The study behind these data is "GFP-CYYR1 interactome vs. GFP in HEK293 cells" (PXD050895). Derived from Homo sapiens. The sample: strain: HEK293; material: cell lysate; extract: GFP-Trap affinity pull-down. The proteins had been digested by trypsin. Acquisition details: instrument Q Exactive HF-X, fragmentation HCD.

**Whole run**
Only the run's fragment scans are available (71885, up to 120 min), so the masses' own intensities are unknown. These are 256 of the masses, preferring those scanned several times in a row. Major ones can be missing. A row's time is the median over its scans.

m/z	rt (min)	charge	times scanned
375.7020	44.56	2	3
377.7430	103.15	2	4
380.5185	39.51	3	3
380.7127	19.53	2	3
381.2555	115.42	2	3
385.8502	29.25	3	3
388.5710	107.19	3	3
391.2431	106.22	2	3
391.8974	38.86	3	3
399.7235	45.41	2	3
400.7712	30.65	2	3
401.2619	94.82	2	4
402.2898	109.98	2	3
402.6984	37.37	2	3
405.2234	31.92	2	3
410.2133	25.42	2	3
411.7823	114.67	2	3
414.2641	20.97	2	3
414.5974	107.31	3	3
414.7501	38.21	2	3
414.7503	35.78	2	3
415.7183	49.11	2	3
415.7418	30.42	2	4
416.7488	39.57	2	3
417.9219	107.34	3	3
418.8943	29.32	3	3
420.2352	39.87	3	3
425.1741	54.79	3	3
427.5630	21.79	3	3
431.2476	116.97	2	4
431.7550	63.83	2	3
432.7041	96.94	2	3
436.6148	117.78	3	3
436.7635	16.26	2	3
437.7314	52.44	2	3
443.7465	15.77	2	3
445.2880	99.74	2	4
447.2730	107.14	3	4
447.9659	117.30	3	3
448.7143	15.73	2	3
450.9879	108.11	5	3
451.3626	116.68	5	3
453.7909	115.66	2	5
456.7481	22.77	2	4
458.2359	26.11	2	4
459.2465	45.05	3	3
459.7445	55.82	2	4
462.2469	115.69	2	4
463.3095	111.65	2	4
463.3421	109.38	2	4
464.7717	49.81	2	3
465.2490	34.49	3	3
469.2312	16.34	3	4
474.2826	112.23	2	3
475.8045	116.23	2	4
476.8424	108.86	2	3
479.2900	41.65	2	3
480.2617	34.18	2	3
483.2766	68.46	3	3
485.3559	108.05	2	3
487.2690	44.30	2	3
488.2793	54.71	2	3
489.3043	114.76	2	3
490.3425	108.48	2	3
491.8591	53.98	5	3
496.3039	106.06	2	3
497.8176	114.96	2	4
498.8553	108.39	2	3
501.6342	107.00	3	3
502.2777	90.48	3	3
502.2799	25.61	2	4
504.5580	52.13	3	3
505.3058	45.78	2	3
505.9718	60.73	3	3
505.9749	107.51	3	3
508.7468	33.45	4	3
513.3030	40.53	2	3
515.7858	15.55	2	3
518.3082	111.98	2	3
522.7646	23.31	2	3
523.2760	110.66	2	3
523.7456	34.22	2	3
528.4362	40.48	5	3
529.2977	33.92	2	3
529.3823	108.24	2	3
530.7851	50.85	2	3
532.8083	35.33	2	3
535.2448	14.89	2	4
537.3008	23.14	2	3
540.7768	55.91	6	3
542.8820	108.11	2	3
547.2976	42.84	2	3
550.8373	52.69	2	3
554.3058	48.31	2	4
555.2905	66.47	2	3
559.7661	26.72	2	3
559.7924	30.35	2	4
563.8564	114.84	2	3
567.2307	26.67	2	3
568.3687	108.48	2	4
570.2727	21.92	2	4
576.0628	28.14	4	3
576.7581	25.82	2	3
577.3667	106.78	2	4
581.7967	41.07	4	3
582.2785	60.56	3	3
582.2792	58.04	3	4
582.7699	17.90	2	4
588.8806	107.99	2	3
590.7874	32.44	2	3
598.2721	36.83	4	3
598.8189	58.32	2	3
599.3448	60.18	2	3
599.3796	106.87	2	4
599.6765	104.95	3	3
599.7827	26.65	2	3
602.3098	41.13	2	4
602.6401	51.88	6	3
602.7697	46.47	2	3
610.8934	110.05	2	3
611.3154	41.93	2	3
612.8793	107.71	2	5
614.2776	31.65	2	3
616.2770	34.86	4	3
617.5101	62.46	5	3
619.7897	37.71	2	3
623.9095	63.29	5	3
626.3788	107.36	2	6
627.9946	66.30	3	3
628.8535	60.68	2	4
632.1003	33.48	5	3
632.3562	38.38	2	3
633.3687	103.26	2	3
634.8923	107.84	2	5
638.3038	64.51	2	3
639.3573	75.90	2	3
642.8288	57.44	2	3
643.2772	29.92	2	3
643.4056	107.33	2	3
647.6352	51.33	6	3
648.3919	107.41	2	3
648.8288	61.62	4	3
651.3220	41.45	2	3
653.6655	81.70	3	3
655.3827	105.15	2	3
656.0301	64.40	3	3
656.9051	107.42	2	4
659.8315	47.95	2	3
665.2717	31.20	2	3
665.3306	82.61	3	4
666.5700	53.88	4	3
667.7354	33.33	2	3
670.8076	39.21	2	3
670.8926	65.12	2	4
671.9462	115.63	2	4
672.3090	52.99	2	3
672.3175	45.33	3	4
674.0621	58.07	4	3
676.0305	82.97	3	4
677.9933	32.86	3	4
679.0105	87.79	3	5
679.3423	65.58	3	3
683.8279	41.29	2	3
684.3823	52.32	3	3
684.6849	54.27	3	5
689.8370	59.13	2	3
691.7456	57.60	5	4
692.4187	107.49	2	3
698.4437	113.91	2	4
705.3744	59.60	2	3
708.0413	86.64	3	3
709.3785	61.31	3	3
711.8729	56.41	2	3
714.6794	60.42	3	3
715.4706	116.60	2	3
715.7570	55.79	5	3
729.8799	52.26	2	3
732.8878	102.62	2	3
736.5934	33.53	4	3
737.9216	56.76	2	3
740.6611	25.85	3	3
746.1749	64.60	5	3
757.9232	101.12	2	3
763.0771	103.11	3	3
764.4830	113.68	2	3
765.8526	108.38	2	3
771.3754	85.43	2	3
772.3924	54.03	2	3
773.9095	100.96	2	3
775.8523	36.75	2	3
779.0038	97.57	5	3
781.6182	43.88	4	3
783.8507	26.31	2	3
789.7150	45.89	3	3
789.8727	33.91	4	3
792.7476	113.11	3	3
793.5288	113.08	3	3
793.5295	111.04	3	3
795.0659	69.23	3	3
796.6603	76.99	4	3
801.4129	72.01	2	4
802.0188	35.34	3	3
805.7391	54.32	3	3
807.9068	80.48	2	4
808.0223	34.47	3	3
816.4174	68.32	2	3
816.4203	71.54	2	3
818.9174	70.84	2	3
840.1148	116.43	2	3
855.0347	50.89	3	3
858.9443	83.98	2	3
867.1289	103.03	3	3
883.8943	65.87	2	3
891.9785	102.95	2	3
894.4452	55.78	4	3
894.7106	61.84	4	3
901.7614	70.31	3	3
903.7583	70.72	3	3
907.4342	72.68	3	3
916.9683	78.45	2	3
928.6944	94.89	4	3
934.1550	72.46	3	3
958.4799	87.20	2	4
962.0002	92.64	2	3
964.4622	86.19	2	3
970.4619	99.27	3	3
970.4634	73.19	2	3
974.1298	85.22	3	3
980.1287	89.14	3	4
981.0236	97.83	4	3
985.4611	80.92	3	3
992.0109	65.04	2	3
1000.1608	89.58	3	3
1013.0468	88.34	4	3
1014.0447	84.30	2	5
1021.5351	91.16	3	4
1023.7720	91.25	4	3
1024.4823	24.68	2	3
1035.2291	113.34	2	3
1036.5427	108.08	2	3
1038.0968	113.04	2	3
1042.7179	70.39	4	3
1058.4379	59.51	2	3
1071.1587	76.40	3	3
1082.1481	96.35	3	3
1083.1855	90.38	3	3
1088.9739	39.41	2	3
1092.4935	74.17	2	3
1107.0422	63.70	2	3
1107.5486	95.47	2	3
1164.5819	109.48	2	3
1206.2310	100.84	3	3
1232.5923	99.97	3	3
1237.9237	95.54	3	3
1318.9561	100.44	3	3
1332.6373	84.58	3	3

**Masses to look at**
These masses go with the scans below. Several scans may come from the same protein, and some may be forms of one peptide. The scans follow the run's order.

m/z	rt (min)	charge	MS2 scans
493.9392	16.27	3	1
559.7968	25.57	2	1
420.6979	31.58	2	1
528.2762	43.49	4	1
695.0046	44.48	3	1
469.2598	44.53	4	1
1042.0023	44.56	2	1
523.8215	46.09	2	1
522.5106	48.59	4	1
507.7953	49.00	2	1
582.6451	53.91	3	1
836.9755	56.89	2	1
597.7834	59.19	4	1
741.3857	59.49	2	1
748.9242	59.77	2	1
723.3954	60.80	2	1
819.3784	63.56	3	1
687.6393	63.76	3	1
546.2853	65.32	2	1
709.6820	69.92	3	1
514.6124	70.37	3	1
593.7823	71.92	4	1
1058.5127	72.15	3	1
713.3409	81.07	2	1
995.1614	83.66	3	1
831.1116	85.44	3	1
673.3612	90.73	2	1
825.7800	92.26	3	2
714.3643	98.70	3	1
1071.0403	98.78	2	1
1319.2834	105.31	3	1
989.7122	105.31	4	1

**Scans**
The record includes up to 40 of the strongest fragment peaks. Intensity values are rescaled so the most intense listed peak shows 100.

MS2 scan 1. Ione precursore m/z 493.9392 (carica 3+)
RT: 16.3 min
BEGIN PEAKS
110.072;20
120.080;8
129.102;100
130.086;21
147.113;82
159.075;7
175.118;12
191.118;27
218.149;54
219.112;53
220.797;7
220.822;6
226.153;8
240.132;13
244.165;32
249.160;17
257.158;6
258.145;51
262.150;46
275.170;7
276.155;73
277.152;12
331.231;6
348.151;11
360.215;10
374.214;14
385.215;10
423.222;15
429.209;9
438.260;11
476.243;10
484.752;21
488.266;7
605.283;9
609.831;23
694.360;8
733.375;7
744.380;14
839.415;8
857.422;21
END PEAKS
Peak labels:
175.118 y1
262.150 y2
605.283 y5
733.375 y6
385.215 b3
257.158 b4(2+)
374.214 b6(2+)
438.260 b7(2+)
609.831 b10(2+)
110.072 imm. H
Ranked matches:
* RLDKPHKDLDSR, almost certain, 99%
Protein: Zinc finger MYM-type protein 4 (ZMYM4, Q5VZL5)

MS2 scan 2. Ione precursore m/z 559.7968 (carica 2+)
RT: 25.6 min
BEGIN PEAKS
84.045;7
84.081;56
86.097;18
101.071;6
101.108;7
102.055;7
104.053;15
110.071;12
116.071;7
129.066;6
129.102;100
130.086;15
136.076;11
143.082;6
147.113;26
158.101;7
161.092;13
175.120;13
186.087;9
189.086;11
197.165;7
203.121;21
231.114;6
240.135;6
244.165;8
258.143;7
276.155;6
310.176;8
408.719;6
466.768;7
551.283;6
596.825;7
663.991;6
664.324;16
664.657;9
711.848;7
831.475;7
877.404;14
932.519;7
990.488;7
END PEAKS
Peak labels:
147.113 y1
276.155 y2
877.404 y7
990.488 y8
129.102 y1-H2O
130.086 y1-NH3
258.143 y2-H2O
101.108 a1
551.283 precursor-NH3(2+)
84.045 imm. E-H2O
84.081 imm. K-NH3
86.097 imm. L/I
102.055 imm. E
104.053 imm. M
Ranked matches:
* KINIMNEEK, almost certain, 99%
Protein: Ribosomal biogenesis factor (RBIS, Q8N0T1)

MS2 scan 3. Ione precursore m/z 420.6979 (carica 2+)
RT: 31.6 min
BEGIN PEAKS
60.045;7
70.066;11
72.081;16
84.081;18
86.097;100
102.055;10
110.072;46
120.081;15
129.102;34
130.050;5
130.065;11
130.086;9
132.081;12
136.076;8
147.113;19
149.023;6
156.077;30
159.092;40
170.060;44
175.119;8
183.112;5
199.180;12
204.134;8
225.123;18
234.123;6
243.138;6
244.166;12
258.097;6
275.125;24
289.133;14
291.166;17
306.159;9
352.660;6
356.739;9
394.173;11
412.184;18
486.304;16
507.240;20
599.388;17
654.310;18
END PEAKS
Peak labels:
147.113 y1
204.134 y2
291.166 y3
507.240 y5
654.310 y6
129.102 y1-H2O
130.086 y1-NH3
306.159 a2
412.184 precursor-NH3(2+)
60.045 imm. S
84.081 imm. K-NH3
102.055 imm. E
120.081 imm. F
159.092 imm. W
Ranked matches:
* WFSESGK, almost certain, 99%
Protein: Pachytene checkpoint protein 2 homolog (TRIP13, Q15645)

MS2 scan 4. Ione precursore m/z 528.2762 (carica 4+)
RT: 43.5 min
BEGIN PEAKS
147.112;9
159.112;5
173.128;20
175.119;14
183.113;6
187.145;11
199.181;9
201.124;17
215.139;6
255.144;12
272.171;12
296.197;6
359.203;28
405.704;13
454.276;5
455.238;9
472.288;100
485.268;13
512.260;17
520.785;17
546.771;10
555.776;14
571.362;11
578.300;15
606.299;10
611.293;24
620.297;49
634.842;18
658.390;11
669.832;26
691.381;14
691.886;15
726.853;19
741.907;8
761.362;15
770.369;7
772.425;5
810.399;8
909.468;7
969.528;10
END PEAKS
Peak labels:
175.119 y1
272.171 y2
359.203 y3
472.288 y4
571.362 y5
658.390 y6
772.425 y7
810.399 b7
405.704 b7(2+)
909.468 b8
455.238 b8(2+)
512.260 b9(2+)
555.776 b10(2+)
620.297 b11(2+)
669.832 b12(2+)
726.853 b13(2+)
770.369 b14(2+)
255.144 y2-NH3
454.276 y4-H2O
546.771 b10-H2O(2+)
611.293 b11-H2O(2+)
761.362 b14-H2O(2+)
173.128 internal LS-CO
183.113 internal LS-H2O
201.124 internal LS
Ranked matches:
* RPGQSFHVNSEVNSVLSPR, almost certain, 99%
Protein: Pumilio homolog 1 (PUM1, Q14671)

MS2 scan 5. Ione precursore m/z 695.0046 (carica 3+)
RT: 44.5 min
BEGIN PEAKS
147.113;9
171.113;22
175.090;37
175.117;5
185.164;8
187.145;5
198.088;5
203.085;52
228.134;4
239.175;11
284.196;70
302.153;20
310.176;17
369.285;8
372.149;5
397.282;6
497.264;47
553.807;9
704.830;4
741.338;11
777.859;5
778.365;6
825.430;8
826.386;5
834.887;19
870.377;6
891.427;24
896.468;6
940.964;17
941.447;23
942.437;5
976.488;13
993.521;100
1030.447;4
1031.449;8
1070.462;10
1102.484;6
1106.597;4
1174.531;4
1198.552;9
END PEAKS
Peak labels:
147.113 y1
310.176 y2
741.338 y7
870.377 y8
1070.462 y10
1198.552 y11
777.859 y14(2+)
834.887 y15(2+)
891.427 y16(2+)
940.964 y17(2+)
976.488 y18(2+)
203.085 b2
302.153 b3
704.830 y13-NH3(2+)
826.386 y15-NH3(2+)
778.365 b15-H2O(2+)
175.090 a2
228.134 internal LN
372.149 internal NEQ
Ranked matches:
* MAVLNEQVKEAEGSSAEYK, almost certain, 99%
Protein: Nuclear autoantigenic sperm protein (NASP, P49321)
Likely co-fragmented peptide: VALLPAGGALQHSR [z=2] - b2 171.113, b3 284.196, b4 397.282, y8 825.430, y9 896.468, y10 993.521

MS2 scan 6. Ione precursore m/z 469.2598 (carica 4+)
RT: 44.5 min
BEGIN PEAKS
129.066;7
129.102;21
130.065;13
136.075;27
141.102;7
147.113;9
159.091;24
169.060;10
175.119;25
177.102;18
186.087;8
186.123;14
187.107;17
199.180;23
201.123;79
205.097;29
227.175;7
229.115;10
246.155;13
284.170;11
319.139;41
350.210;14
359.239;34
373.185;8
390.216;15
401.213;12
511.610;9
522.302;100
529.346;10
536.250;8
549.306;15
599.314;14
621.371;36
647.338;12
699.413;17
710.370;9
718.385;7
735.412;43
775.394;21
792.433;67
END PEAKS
Peak labels:
147.113 y1
699.413 y6
350.210 y6(2+)
710.370 y11(2+)
511.610 y12(3+)
549.306 y13(3+)
229.115 b2
129.102 y1-H2O
201.123 a2
136.075 imm. Y
Ranked matches:
* DILIEHYKYPEGIRK, highly likely, 90%
Protein: 5'-nucleotidase domain-containing protein 2 (NT5DC2, Q9H857)

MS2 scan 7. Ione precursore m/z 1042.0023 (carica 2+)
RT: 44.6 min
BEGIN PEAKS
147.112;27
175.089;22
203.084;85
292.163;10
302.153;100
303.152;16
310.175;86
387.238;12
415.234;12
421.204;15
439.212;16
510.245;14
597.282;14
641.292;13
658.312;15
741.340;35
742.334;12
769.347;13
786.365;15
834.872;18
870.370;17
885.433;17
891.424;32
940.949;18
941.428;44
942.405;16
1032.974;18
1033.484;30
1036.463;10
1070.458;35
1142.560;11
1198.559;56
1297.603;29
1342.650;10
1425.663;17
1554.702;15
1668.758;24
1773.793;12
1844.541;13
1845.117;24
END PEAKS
The same neutral mass as scan 5, at another charge and at about the same time. The peaks in common include scan 5's y2, y7, y8, y10, y11, y15(2+), y16(2+) and y17(2+).
Peak labels:
147.112 y1
310.175 y2
439.212 y3
510.245 y4
597.282 y5
741.340 y7
870.370 y8
941.428 y9
1070.458 y10
1198.559 y11
1297.603 y12
1425.663 y13
1554.702 y14
1668.758 y15
834.872 y15(2+)
891.424 y16(2+)
940.949 y17(2+)
203.084 b2
302.153 b3
415.234 b4
658.312 b6
786.365 b7
885.433 b8
1142.560 b10
1342.650 b12
1773.793 b17
292.163 y2-H2O
421.204 y3-H2O
641.292 b6-NH3
769.347 b7-NH3
175.089 a2
387.238 a4
1032.974 precursor-H2O(2+)
1033.484 precursor-NH3(2+)
Ranked matches:
* MAVLNEQVKEAEGSSAEYK, almost certain, 99%
Protein: Nuclear autoantigenic sperm protein (NASP, P49321)

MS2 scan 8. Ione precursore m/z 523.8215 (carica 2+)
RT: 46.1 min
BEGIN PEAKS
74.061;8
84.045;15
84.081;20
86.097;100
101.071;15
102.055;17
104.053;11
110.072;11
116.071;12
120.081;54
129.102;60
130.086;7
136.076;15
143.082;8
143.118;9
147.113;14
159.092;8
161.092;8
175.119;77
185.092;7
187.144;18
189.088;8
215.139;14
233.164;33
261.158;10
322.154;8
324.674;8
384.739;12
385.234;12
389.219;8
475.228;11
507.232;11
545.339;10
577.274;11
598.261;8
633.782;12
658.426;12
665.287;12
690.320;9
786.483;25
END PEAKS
Peak labels:
175.119 y1
545.339 y4
658.426 y5
786.483 y6
261.158 b2
389.219 b3
384.739 y6-H2O(2+)
385.234 y6-NH3(2+)
233.164 a2
84.045 imm. E-H2O
84.081 imm. K-NH3
86.097 imm. L/I
101.071 imm. Q
102.055 imm. E
120.081 imm. F
Ranked matches:
* FIQLKLER, highly likely, 95%
Protein: Pumilio homolog 1 (PUM1, Q14671)

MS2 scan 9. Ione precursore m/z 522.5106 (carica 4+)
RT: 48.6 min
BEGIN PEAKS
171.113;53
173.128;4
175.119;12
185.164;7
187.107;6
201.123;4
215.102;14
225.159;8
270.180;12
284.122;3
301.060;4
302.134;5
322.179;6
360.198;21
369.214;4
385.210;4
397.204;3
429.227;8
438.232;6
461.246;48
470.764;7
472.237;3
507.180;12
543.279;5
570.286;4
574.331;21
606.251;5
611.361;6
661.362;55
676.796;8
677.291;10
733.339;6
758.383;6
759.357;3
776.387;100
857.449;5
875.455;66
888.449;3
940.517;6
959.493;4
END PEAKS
Peak labels:
175.119 y1
611.361 y5
940.517 y8
470.764 y8(2+)
570.286 b6
Ranked matches:
* KPTDGASSSNCVTDISHLVR, about even, 60%
Protein: Nuclear autoantigenic sperm protein (NASP, P49321), if the peptide is right
Likely co-fragmented peptide: GIVDSITGQR [z=2] - b2 171.113, b3 270.180, y3 360.198, b4 385.210, y4 461.246, b5 472.237, y5 574.331, y6 661.362, y7 776.387, y8 875.455

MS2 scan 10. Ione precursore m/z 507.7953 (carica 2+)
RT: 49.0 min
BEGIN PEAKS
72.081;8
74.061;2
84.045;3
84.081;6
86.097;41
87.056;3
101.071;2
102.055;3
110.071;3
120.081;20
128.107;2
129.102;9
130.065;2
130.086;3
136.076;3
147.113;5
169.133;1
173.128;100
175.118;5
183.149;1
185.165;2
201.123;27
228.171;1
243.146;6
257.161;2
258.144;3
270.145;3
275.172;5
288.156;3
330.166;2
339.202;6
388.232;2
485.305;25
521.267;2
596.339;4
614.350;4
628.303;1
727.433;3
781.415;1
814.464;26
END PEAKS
Peak labels:
147.113 y1
275.172 y2
485.305 y4
614.350 y5
727.433 y6
814.464 y7
201.123 b2
288.156 b3
129.102 y1-H2O
130.086 y1-NH3
257.161 y2-H2O
258.144 y2-NH3
596.339 y5-H2O
270.145 b3-H2O
173.128 a2
330.166 internal SLE
339.202 internal PLQ
84.045 imm. E-H2O
84.081 imm. K-NH3
86.097 imm. L/I
101.071 imm. Q
102.055 imm. E
Ranked matches:
* SISLEPLQK, almost certain, 99%
Protein: Ribosomal biogenesis factor (RBIS, Q8N0T1)

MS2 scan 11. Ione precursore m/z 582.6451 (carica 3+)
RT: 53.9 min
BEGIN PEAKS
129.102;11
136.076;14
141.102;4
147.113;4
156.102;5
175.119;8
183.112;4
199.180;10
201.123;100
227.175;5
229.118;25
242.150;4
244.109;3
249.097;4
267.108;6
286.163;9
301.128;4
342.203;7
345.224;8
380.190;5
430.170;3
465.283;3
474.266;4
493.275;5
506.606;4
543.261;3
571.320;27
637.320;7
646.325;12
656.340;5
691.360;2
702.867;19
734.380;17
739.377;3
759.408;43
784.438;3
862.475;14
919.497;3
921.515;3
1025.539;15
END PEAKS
Against scan 6, the neutral mass is about 128.10 Da lighter. Shared peaks include that scan's b2. Moved by the same mass, divided by the ion's charge: scan 6's y6 to 571.320 (y5 here), y6(2+) to 286.163 (y5(2+) here), y11(2+) to 646.325 (y10(2+) here), y13(3+) to 506.606 (y12(3+) here).
Peak labels:
175.119 y1
345.224 y3
474.266 y4
571.320 y5
286.163 y5(2+)
734.380 y6
862.475 y7
1025.539 y8
646.325 y10(2+)
702.867 y11(2+)
759.408 y12(2+)
506.606 y12(3+)
229.118 b2
342.203 b3
637.320 y10-H2O(2+)
201.123 a2
199.180 internal IL-CO
227.175 internal IL
249.097 internal EH-H2O
267.108 internal EH
301.128 internal HY
380.190 internal IEH
430.170 internal EHY
493.275 internal LIEH
136.076 imm. Y
Ranked matches:
* DILIEHYKYPEGIR, almost certain, 99%
Protein: 5'-nucleotidase domain-containing protein 2 (NT5DC2, Q9H857)

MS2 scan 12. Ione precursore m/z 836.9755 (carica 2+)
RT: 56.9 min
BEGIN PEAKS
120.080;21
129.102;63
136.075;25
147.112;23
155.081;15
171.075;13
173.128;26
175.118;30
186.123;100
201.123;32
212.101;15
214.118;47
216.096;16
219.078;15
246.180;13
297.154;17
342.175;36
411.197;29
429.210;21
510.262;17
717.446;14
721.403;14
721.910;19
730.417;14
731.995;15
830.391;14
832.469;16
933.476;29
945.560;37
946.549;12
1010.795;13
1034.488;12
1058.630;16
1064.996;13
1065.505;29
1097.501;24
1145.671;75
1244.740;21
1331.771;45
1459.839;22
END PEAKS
Peak labels:
147.112 y1
246.180 y2
717.446 y6
832.469 y7
945.560 y8
1058.630 y9
1145.671 y10
1244.740 y11
1331.771 y12
1459.839 y13
730.417 y13(2+)
214.118 b2
342.175 b3
429.210 b4
129.102 y1-H2O
721.910 y13-NH3(2+)
411.197 b4-H2O
510.262 b5-H2O
186.123 a2
173.128 internal SI-CO
201.123 internal SI
216.096 internal QS
Ranked matches:
* NVQSVSIIDTELKVK, almost certain, 99%
Protein: Pachytene checkpoint protein 2 homolog (TRIP13, Q15645)

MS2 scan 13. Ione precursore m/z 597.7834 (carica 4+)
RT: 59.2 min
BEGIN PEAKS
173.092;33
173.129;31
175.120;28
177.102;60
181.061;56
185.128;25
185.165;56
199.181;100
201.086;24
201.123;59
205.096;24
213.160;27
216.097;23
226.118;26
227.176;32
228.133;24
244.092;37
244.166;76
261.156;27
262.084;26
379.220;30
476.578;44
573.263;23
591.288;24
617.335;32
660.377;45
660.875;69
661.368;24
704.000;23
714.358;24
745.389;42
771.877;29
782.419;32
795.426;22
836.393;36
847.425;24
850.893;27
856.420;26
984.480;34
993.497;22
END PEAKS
Peak labels:
261.156 y2
714.358 y11(2+)
476.578 y11(3+)
771.877 y12(2+)
836.393 y13(2+)
262.084 b2
Ranked matches:
* NM(ox)QDLVEDFKNKYEDEINK, highly likely, 90%
Protein: Keratin, type II cytoskeletal 5 (KRT5, P13647) (or a close relative), a common contaminant

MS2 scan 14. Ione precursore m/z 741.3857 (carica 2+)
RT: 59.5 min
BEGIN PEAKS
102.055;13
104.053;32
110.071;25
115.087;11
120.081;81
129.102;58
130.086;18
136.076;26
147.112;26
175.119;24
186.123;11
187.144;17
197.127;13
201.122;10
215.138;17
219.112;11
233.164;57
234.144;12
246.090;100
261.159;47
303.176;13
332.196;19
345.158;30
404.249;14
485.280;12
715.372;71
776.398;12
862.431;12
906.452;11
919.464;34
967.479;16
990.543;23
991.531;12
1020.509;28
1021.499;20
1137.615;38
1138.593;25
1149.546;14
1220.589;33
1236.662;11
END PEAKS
Peak labels:
147.112 y1
234.144 y2
404.249 y4
990.543 y9
1137.615 y10
246.090 b2
345.158 b3
129.102 y1-H2O
130.086 y1-NH3
102.055 imm. E
104.053 imm. M
120.081 imm. F
Ranked matches:
* MNVFDTELKGLSK, almost certain, 99%
Protein: Sarcoplasmic/endoplasmic reticulum calcium ATPase 2 (ATP2A2, P16615)

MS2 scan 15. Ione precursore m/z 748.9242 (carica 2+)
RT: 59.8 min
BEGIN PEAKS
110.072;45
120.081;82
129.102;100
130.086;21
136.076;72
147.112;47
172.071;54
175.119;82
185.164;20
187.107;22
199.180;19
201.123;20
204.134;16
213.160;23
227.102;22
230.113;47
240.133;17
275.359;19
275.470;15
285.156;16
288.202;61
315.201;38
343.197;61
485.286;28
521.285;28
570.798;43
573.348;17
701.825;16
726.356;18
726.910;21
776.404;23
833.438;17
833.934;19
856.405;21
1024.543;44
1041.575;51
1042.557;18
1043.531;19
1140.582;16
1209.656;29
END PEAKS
Peak labels:
175.119 y1
288.202 y2
573.348 y4
1041.575 y8
521.285 y8(2+)
230.113 b3
343.197 b4
1209.656 b11
1024.543 y8-NH3
315.201 a4
Ranked matches:
* TGAIIPELEREIR, almost certain, 99%
Protein: 5'-nucleotidase domain-containing protein 2 (NT5DC2, Q9H857)

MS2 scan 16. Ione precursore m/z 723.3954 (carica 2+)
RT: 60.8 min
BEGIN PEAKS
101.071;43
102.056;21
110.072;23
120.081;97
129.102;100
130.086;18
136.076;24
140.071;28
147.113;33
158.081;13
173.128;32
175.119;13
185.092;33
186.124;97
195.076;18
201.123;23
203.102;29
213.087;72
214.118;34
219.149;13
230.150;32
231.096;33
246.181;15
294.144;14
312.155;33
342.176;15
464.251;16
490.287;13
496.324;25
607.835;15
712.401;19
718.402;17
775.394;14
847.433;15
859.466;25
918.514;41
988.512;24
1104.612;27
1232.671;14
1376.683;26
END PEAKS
Relative to scan 12, the neutral mass is about 227.16 Da lighter. The peaks in common include scan 12's b2, b3 and y1. Moved by the same mass: scan 12's y6 to 490.287 (y4 here), y8 to 718.402 (y6 here), y10 to 918.514 (y8 here), y12 to 1104.612 (y10 here), y13 to 1232.671 (y11 here).
Peak labels:
147.113 y1
490.287 y4
718.402 y6
918.514 y8
1104.612 y10
1232.671 y11
214.118 b2
342.176 b3
129.102 y1-H2O
130.086 y1-NH3
607.835 y11-H2O(2+)
186.124 a2
101.071 imm. Q
102.056 imm. E
Ranked matches:
* NVQSVSIIDTELK, almost certain, 99%
Protein: Pachytene checkpoint protein 2 homolog (TRIP13, Q15645)
Likely co-fragmented peptide: ETVFTKSPYQEFTDHLVK [z=3] - b2 231.096, y2 246.181, y4 496.324, y6 712.401, y7 859.466, y8 988.512, y11 1376.683

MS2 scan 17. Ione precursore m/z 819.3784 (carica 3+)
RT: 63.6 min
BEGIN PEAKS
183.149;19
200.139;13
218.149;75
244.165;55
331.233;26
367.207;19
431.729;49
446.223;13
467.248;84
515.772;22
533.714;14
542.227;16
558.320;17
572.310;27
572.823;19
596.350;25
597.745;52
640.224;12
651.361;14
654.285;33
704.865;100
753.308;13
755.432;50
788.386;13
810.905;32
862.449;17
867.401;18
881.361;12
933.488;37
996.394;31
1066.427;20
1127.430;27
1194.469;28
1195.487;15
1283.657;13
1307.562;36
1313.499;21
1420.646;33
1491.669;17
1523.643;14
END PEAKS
Peak labels:
640.224 y6
753.308 y7
881.361 y8
996.394 y9
1127.430 y10
1313.499 y11
1523.643 y13
596.350 b5
367.207 b6(2+)
862.449 b7
431.729 b7(2+)
933.488 b8
467.248 b8(2+)
515.772 b9(2+)
572.310 b10(2+)
788.386 b13(2+)
Ranked matches:
* RTPLQHEAPLWMDQLCT(-h2o)GCM(ox)K, highly likely, 85%
Protein: 5'-nucleotidase domain-containing protein 2 (NT5DC2, Q9H857)

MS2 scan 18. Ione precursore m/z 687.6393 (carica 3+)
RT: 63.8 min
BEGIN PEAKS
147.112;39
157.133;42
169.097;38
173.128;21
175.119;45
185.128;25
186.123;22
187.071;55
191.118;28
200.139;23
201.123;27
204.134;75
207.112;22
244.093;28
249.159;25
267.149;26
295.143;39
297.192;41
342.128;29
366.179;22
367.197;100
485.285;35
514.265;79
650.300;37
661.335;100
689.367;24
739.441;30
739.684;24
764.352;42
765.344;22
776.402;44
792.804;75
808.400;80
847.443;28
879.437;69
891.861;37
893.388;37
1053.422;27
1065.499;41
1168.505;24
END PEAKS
Peak labels:
147.112 y1
204.134 y2
367.197 y3
514.265 y4
661.335 y5
808.400 y6
879.437 y7
1065.499 y9
1168.505 y10
764.352 b7
893.388 b8
1053.422 b10
186.123 y2-H2O
187.071 internal GE
244.093 internal NE
267.149 internal FF-CO
295.143 internal FF
366.179 internal AFF
Ranked matches:
* KYGETANECGEAFFFYGK, almost certain, 99%
Protein: Nuclear autoantigenic sperm protein (NASP, P49321)

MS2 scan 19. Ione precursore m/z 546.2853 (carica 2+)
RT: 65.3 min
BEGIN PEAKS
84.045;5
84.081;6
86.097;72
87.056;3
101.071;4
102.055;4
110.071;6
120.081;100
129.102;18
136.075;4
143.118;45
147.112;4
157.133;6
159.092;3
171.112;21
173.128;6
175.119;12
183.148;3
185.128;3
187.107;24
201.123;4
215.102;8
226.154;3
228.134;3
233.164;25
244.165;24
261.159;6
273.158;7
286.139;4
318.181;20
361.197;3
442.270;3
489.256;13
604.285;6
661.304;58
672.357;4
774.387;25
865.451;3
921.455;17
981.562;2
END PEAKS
Peak labels:
175.119 y1
361.197 y2
489.256 y3
604.285 y4
661.304 y5
774.387 y6
921.455 y7
171.112 b2
318.181 b3
143.118 a2
233.164 internal IF-CO
261.159 internal IF
286.139 internal LGD
84.045 imm. Q-NH3
86.097 imm. L/I
101.071 imm. Q
120.081 imm. F
159.092 imm. W
Ranked matches:
* GIFLGDQWR, almost certain, 99%
Protein: Pumilio homolog 1 (PUM1, Q14671)

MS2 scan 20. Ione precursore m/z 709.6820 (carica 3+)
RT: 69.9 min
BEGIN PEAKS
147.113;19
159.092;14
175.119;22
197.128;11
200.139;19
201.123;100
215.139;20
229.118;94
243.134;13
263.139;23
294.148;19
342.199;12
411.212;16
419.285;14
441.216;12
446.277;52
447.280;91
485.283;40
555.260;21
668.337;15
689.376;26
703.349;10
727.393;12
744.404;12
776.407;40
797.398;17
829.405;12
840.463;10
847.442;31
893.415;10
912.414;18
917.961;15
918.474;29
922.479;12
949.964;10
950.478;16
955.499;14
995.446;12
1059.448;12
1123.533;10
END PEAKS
Peak labels:
147.113 y1
294.148 y2
441.216 y3
555.260 y4
668.337 y5
797.398 y6
912.414 y7
1059.448 y8
893.415 y15(2+)
949.964 y16(2+)
229.118 b2
342.199 b3
955.499 b9
995.446 y8-CH4SO
917.961 y16-CH4SO(2+)
201.123 a2
Ranked matches:
* VELEAKVDALM(ox)DEINFM(ox)K, almost certain, 99%
Protein: Keratin, type II cytoskeletal 5 (KRT5, P13647) (or a close relative), a common contaminant

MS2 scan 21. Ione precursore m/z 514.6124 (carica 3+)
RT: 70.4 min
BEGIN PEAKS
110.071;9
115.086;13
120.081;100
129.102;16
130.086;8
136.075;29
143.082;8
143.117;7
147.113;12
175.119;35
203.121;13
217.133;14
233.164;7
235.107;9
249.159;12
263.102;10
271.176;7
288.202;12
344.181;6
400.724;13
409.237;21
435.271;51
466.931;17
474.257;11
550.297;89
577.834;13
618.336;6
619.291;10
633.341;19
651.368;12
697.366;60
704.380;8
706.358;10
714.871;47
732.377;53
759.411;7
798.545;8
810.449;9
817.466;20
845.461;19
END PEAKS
Peak labels:
175.119 y1
288.202 y2
435.271 y3
550.297 y4
697.366 y5
810.449 y6
633.341 y10(2+)
714.871 y11(2+)
217.133 b3(2+)
618.336 b5
732.377 b6
845.461 b7
271.176 y2-NH3
706.358 y11-NH3(2+)
249.159 a2
704.380 a6
817.466 a7
235.107 internal FD-CO
263.102 internal FD
120.081 imm. F
136.075 imm. Y
Ranked matches:
* IYRQGNLFDFLR, almost certain, 99%
Protein: 5'-nucleotidase domain-containing protein 2 (NT5DC2, Q9H857)

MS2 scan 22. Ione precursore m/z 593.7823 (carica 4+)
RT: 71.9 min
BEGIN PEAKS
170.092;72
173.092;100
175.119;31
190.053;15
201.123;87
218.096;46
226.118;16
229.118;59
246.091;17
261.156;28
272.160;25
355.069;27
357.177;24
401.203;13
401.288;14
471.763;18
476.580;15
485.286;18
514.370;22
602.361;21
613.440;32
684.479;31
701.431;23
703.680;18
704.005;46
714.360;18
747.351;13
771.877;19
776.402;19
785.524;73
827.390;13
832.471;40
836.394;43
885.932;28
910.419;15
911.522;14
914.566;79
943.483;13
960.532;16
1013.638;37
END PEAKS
Against scan 13, the neutral mass is about 16.00 Da lighter. The peaks in common include scan 13's y2, y11(2+), y11(3+), y12(2+) and y13(2+).
Peak labels:
261.156 y2
747.351 y6
910.419 y7
714.360 y11(2+)
476.580 y11(3+)
771.877 y12(2+)
836.394 y13(2+)
885.932 y14(2+)
246.091 b2
827.390 y13-H2O(2+)
218.096 a2
357.177 internal QDL
Ranked matches:
* NMQDLVEDFKNKYEDEINK, highly likely, 90%
Protein: Keratin, type II cytoskeletal 5 (KRT5, P13647) (or a close relative), a common contaminant
Likely co-fragmented peptide: TAVETAVLLLR [z=2] - b2 173.092, y1 175.119, b3 272.160, b4 401.203, y3 401.288, y4 514.370, y5 613.440, y6 684.479, y7 785.524, y8 914.566, y9 1013.638

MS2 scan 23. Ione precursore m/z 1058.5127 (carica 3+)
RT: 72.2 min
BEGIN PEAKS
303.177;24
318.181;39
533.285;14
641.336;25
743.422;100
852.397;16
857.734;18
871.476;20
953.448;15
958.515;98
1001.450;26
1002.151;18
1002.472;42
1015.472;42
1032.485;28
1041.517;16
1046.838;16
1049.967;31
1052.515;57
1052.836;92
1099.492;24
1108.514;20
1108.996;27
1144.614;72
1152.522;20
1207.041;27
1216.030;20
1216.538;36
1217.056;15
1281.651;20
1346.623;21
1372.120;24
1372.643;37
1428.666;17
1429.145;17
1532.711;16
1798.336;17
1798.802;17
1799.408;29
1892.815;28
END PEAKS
Peak labels:
303.177 y2
533.285 y4
743.422 y6
871.476 y7
958.515 y8
1144.614 y10
1281.651 y11
641.336 y11(2+)
1372.120 y24(2+)
1428.666 y25(2+)
318.181 b3
1346.623 b12
1532.711 b13
1015.472 b18(2+)
1108.514 b20(2+)
1049.967 b19-H2O(2+)
1099.492 b20-H2O(2+)
1207.041 b22-H2O(2+)
1052.515 precursor-H2O(3+)
1052.836 precursor-NH3(3+)
Ranked matches:
* GIFLGDQWRDSAWGTSDHSVSQPIMVQR, highly likely, 90%
Protein: Pumilio homolog 1 (PUM1, Q14671)

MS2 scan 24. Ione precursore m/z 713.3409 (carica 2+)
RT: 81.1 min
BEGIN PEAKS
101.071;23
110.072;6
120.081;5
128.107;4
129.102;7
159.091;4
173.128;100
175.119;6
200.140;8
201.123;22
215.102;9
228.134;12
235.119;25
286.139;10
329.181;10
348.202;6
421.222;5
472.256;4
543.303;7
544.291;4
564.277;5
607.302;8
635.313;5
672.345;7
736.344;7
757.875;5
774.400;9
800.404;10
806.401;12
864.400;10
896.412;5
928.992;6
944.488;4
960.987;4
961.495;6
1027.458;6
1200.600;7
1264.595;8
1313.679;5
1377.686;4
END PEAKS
Peak labels:
896.412 y7
1027.458 y8
215.102 b2
286.139 b3
129.102 y1-H2O
635.313 y5-NH3
120.081 imm. F
Ranked matches:
* VDALMDEINFMK, highly likely, 90%
Protein: Keratin, type II cytoskeletal 5 (KRT5, P13647) (or a close relative), a common contaminant
Likely co-fragmented peptide: TVQVVPHITDAIQEWVM(ox)R [z=3] - y1 175.119, b2 201.123, b3 329.181, y3 421.222, y4 607.302, y5 736.344, y6 864.400, y10 1264.595, y11 1377.686

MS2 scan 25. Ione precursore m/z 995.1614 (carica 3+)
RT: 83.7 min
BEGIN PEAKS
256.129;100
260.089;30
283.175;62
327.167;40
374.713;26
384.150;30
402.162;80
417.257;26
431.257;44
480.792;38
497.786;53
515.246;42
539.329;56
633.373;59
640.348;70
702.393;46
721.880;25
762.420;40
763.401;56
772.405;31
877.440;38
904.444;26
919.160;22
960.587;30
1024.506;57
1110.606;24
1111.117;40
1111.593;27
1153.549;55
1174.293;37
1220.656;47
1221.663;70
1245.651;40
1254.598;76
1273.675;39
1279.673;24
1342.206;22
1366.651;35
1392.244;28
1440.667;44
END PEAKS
Peak labels:
633.373 y5
762.420 y6
877.440 y7
1024.506 y8
1153.549 y9
1254.598 y10
1440.667 y11
374.713 b6(2+)
431.257 b7(2+)
960.587 b8
480.792 b8(2+)
1279.673 b11
640.348 b11(2+)
721.880 b12(2+)
772.405 b13(2+)
763.401 b13-H2O(2+)
Ranked matches:
* LLNRHNIVFGDYTWTEFDEPFLTR, almost certain, 99%
Protein: Pachytene checkpoint protein 2 homolog (TRIP13, Q15645)

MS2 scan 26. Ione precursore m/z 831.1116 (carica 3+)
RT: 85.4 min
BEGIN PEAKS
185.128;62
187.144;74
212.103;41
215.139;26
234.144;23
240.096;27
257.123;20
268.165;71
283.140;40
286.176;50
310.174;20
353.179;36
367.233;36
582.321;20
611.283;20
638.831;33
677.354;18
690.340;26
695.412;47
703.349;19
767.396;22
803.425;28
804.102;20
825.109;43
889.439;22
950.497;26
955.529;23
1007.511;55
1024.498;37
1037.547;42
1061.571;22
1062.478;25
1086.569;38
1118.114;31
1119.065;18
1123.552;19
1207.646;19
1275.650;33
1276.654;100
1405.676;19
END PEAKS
Peak labels:
234.144 y2
690.340 y6
803.425 y7
950.497 y8
1007.511 y9
1061.571 y18(2+)
1118.114 y19(2+)
257.123 b2
889.439 y15-NH3(2+)
240.096 b2-NH3
353.179 b3-NH3
1207.646 b10-NH3
677.354 b11-H2O(2+)
825.109 precursor-H2O(3+)
Ranked matches:
* QQLLTLRELEM(ox)IGFIENNVSK, highly likely, 90%
Protein: Pachytene checkpoint protein 2 homolog (TRIP13, Q15645)

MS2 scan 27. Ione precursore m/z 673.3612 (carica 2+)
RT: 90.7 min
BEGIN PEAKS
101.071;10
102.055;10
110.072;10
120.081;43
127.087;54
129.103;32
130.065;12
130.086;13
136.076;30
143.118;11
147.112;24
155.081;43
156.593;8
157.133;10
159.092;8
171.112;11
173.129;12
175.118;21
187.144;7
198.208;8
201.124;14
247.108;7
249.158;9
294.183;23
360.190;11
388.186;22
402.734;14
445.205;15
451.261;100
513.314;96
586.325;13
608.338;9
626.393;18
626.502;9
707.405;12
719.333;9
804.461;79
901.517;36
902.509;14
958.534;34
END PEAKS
Peak labels:
147.112 y1
294.183 y2
707.405 y7
804.461 y8
402.734 y8(2+)
901.517 y9
451.261 y9(2+)
958.534 y10
388.186 b3
445.205 b4
129.103 y1-H2O
130.086 y1-NH3
247.108 a2
360.190 a3
127.087 internal GP-CO
143.118 internal IG-CO
155.081 internal GP
171.112 internal IG
101.071 imm. Q
120.081 imm. F
136.076 imm. Y
Ranked matches:
* (pyro)-QYIGPPSAAAIFK, almost certain, 99%
Protein: Pachytene checkpoint protein 2 homolog (TRIP13, Q15645)

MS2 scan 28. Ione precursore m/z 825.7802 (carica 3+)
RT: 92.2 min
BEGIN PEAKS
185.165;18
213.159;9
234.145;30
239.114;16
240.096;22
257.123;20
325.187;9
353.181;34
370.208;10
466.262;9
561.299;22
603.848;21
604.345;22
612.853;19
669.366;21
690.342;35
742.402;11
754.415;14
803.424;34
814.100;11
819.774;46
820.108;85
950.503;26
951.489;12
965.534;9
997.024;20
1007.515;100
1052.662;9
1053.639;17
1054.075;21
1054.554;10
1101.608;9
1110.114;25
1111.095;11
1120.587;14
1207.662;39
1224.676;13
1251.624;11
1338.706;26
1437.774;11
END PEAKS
Relative to scan 26, this peptide measures about 15.99 Da lighter. Shared peaks include that scan's b2, y2, y6, y7, y8 and y9. Shifted by that mass, divided by the ion's charge: scan 26's y19(2+) to 1110.114.
Peak labels:
234.145 y2
561.299 y5
690.342 y6
803.424 y7
950.503 y8
1007.515 y9
1120.587 y10
1251.624 y11
997.024 y17(2+)
1110.114 y19(2+)
257.123 b2
370.208 b3
1224.676 b10
612.853 b10(2+)
1101.608 y19-NH3(2+)
239.114 b2-H2O
240.096 b2-NH3
353.181 b3-NH3
466.262 b4-NH3
965.534 b8-NH3
1207.662 b10-NH3
603.848 b10-H2O(2+)
604.345 b10-NH3(2+)
1338.706 b11-NH3
669.366 b11-H2O(2+)
754.415 b13-H2O(2+)
819.774 precursor-H2O(3+)
820.108 precursor-NH3(3+)
Ranked matches:
* QQLLTLRELEMIGFIENNVSK, almost certain, 99%
Protein: Pachytene checkpoint protein 2 homolog (TRIP13, Q15645)

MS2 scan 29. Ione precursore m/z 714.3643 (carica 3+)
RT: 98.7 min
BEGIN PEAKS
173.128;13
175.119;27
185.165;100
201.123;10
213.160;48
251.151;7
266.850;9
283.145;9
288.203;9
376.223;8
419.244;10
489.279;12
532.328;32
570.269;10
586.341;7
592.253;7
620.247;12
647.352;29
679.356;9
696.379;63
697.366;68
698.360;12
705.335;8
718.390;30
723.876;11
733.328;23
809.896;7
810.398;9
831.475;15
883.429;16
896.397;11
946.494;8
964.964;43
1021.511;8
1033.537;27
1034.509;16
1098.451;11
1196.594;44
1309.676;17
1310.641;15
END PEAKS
Peak labels:
175.119 y1
288.203 y2
419.244 y3
532.328 y4
647.352 y5
718.390 y6
831.475 y7
946.494 y8
1033.537 y9
1196.594 y10
1309.676 y11
723.876 y12(2+)
809.896 y14(2+)
883.429 y15(2+)
964.964 y16(2+)
1021.511 y17(2+)
213.160 b2
376.223 b3
185.165 a2
251.151 internal HL
810.398 y14(2+) M+1
Ranked matches:
* VLYFGDHLYSDLADLMLR, almost certain, 99%
Protein: 5'-nucleotidase domain-containing protein 2 (NT5DC2, Q9H857)

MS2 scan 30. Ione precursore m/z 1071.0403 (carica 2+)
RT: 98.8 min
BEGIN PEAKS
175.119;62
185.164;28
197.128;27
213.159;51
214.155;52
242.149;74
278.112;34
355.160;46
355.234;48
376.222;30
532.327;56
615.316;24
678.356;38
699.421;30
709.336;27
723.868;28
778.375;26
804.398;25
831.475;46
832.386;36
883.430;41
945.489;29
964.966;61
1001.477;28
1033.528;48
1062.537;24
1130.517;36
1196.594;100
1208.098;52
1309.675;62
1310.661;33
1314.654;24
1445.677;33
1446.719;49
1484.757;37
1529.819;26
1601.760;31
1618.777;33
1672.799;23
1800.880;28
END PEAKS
The same neutral mass as scan 29, in a different charge state and at about the same time. Shared peaks include scan 29's y4, y7, y9, y10, y11, y12(2+), y15(2+) and y16(2+).
Peak labels:
175.119 y1
532.327 y4
831.475 y7
1033.528 y9
1196.594 y10
1309.675 y11
1446.719 y12
723.868 y12(2+)
1618.777 y14
883.430 y15(2+)
964.966 y16(2+)
213.159 b2
376.222 b3
832.386 b7
945.489 b8
1601.760 y14-NH3
185.164 a2
804.398 a7
1062.537 precursor-NH3(2+)
Ranked matches:
* VLYFGDHLYSDLADLMLR, almost certain, 99%
Protein: 5'-nucleotidase domain-containing protein 2 (NT5DC2, Q9H857)

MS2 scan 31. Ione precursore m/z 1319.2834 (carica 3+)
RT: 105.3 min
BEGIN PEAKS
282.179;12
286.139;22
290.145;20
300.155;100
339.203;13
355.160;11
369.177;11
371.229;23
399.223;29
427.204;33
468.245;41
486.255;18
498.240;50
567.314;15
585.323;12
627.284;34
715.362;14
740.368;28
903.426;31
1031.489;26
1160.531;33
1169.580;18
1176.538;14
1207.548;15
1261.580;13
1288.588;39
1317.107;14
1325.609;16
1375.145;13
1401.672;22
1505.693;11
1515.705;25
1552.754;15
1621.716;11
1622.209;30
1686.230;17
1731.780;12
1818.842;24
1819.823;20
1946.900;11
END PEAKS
Peak labels:
290.145 y2
427.204 y3
498.240 y4
627.284 y5
740.368 y6
903.426 y7
1031.489 y8
1160.531 y9
1288.588 y10
1401.672 y11
1515.705 y12
1818.842 y15
1946.900 y16
1176.538 y19(2+)
1261.580 y21(2+)
1325.609 y22(2+)
1375.145 y23(2+)
300.155 b3
399.223 b4
486.255 b5
585.323 b6
1207.548 b11
1317.107 y22-NH3(2+)
1819.823 y31-H2O(2+)
468.245 b5-H2O
567.314 b6-H2O
371.229 a4
286.139 internal GEV
Ranked matches:
* LGEVSVESENYVQAVEEFQSCLNLQEQYLEAHDR, almost certain, 99%
Protein: Nuclear autoantigenic sperm protein (NASP, P49321)

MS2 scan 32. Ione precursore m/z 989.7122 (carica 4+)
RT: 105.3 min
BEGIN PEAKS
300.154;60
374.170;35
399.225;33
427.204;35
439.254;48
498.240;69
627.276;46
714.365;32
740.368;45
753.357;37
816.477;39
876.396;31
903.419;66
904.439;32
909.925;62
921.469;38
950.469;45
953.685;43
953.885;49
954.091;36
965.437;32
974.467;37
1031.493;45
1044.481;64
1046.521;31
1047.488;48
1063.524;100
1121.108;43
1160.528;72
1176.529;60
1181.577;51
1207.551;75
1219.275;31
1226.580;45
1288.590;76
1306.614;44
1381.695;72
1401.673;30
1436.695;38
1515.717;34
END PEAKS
The same neutral mass as scan 31, at another charge and at about the same time. Recurring here: that scan's y4, y6, y8, y9, y10, y11, y12 and y19(2+).
Peak labels:
427.204 y3
498.240 y4
740.368 y6
1031.493 y8
1160.528 y9
1288.590 y10
1401.673 y11
1515.717 y12
909.925 y15(2+)
1047.488 y17(2+)
1176.529 y19(2+)
300.154 b3
399.225 b4
714.365 b7
1044.481 b10
1207.551 b11
1306.614 b12
965.437 y16-NH3(2+)
Ranked matches:
* LGEVSVESENYVQAVEEFQSCLNLQEQYLEAHDR, almost certain, 99%
Protein: Nuclear autoantigenic sperm protein (NASP, P49321)

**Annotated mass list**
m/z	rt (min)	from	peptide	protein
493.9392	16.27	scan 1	RLDKPHKDLDSR	ZMYM4
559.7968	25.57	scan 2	KINIMNEEK	RBIS
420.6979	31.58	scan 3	WFSESGK	TRIP13
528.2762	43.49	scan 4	RPGQSFHVNSEVNSVLSPR	PUM1
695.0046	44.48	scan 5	MAVLNEQVKEAEGSSAEYK	NASP
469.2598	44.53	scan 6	DILIEHYKYPEGIRK	NT5DC2
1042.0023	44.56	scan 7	MAVLNEQVKEAEGSSAEYK	NASP
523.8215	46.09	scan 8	FIQLKLER	PUM1
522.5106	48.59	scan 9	KPTDGASSSNCVTDISHLVR (uncertain)	NASP, if the peptide is right
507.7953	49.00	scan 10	SISLEPLQK	RBIS
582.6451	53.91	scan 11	DILIEHYKYPEGIR	NT5DC2
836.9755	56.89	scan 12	NVQSVSIIDTELKVK	TRIP13
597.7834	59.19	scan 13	NM(ox)QDLVEDFKNKYEDEINK	KRT5 (or a close relative), a contaminant
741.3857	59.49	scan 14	MNVFDTELKGLSK	ATP2A2
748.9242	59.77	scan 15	TGAIIPELEREIR	NT5DC2
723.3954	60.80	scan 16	NVQSVSIIDTELK	TRIP13
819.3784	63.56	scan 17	RTPLQHEAPLWMDQLCT(-h2o)GCM(ox)K	NT5DC2
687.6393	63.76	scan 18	KYGETANECGEAFFFYGK	NASP
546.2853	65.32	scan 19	GIFLGDQWR	PUM1
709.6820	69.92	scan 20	VELEAKVDALM(ox)DEINFM(ox)K	KRT5 (or a close relative), a contaminant
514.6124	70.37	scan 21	IYRQGNLFDFLR	NT5DC2
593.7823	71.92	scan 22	NMQDLVEDFKNKYEDEINK	KRT5 (or a close relative), a contaminant
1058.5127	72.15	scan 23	GIFLGDQWRDSAWGTSDHSVSQPIMVQR	PUM1
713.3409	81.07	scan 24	VDALMDEINFMK	KRT5 (or a close relative), a contaminant
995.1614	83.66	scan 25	LLNRHNIVFGDYTWTEFDEPFLTR	TRIP13
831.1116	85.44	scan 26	QQLLTLRELEM(ox)IGFIENNVSK	TRIP13
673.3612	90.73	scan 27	(pyro)-QYIGPPSAAAIFK	TRIP13
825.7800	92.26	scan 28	QQLLTLRELEMIGFIENNVSK	TRIP13
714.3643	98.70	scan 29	VLYFGDHLYSDLADLMLR	NT5DC2
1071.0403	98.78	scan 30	VLYFGDHLYSDLADLMLR	NT5DC2
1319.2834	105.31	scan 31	LGEVSVESENYVQAVEEFQSCLNLQEQYLEAHDR	NASP
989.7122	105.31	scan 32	LGEVSVESENYVQAVEEFQSCLNLQEQYLEAHDR	NASP

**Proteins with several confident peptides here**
- Scans 2 and 10: 2 peptides of Ribosomal biogenesis factor (RBIS, Q8N0T1). These scans cover residues 38-46 and 67-75 of its 100 residues.
- Scans 3, 12, 16, 25, 26, 27 and 28: 6 peptides of Pachytene checkpoint protein 2 homolog (TRIP13, Q15645). These scans cover residues 45-83, 221-227, 317-329 and 348-368 of its 432 residues.
- Scans 4, 8, 19 and 23: 4 peptides of Pumilio homolog 1 (PUM1, Q14671). These scans cover residues 165-211 and 865-872 of its 1186 residues.
- Scans 5, 7, 18, 31 and 32: 3 peptides of Nuclear autoantigenic sperm protein (NASP, P49321). These scans cover residues 76-93, 548-581 and 618-636 of its 788 residues. Scan 9 may belong here too.
- Scans 6, 11, 15, 17, 21, 29 and 30: 6 peptides of 5'-nucleotidase domain-containing protein 2 (NT5DC2, Q9H857). These scans cover residues 95-109, 333-344, 353-370, 375-387 and 489-509 of its 520 residues.
- Scans 13, 20, 22 and 24: 3 peptides of Keratin, type II cytoskeletal 5 (KRT5, P13647), a common contaminant. These scans cover residues 246-264 and 287-304 of its 590 residues.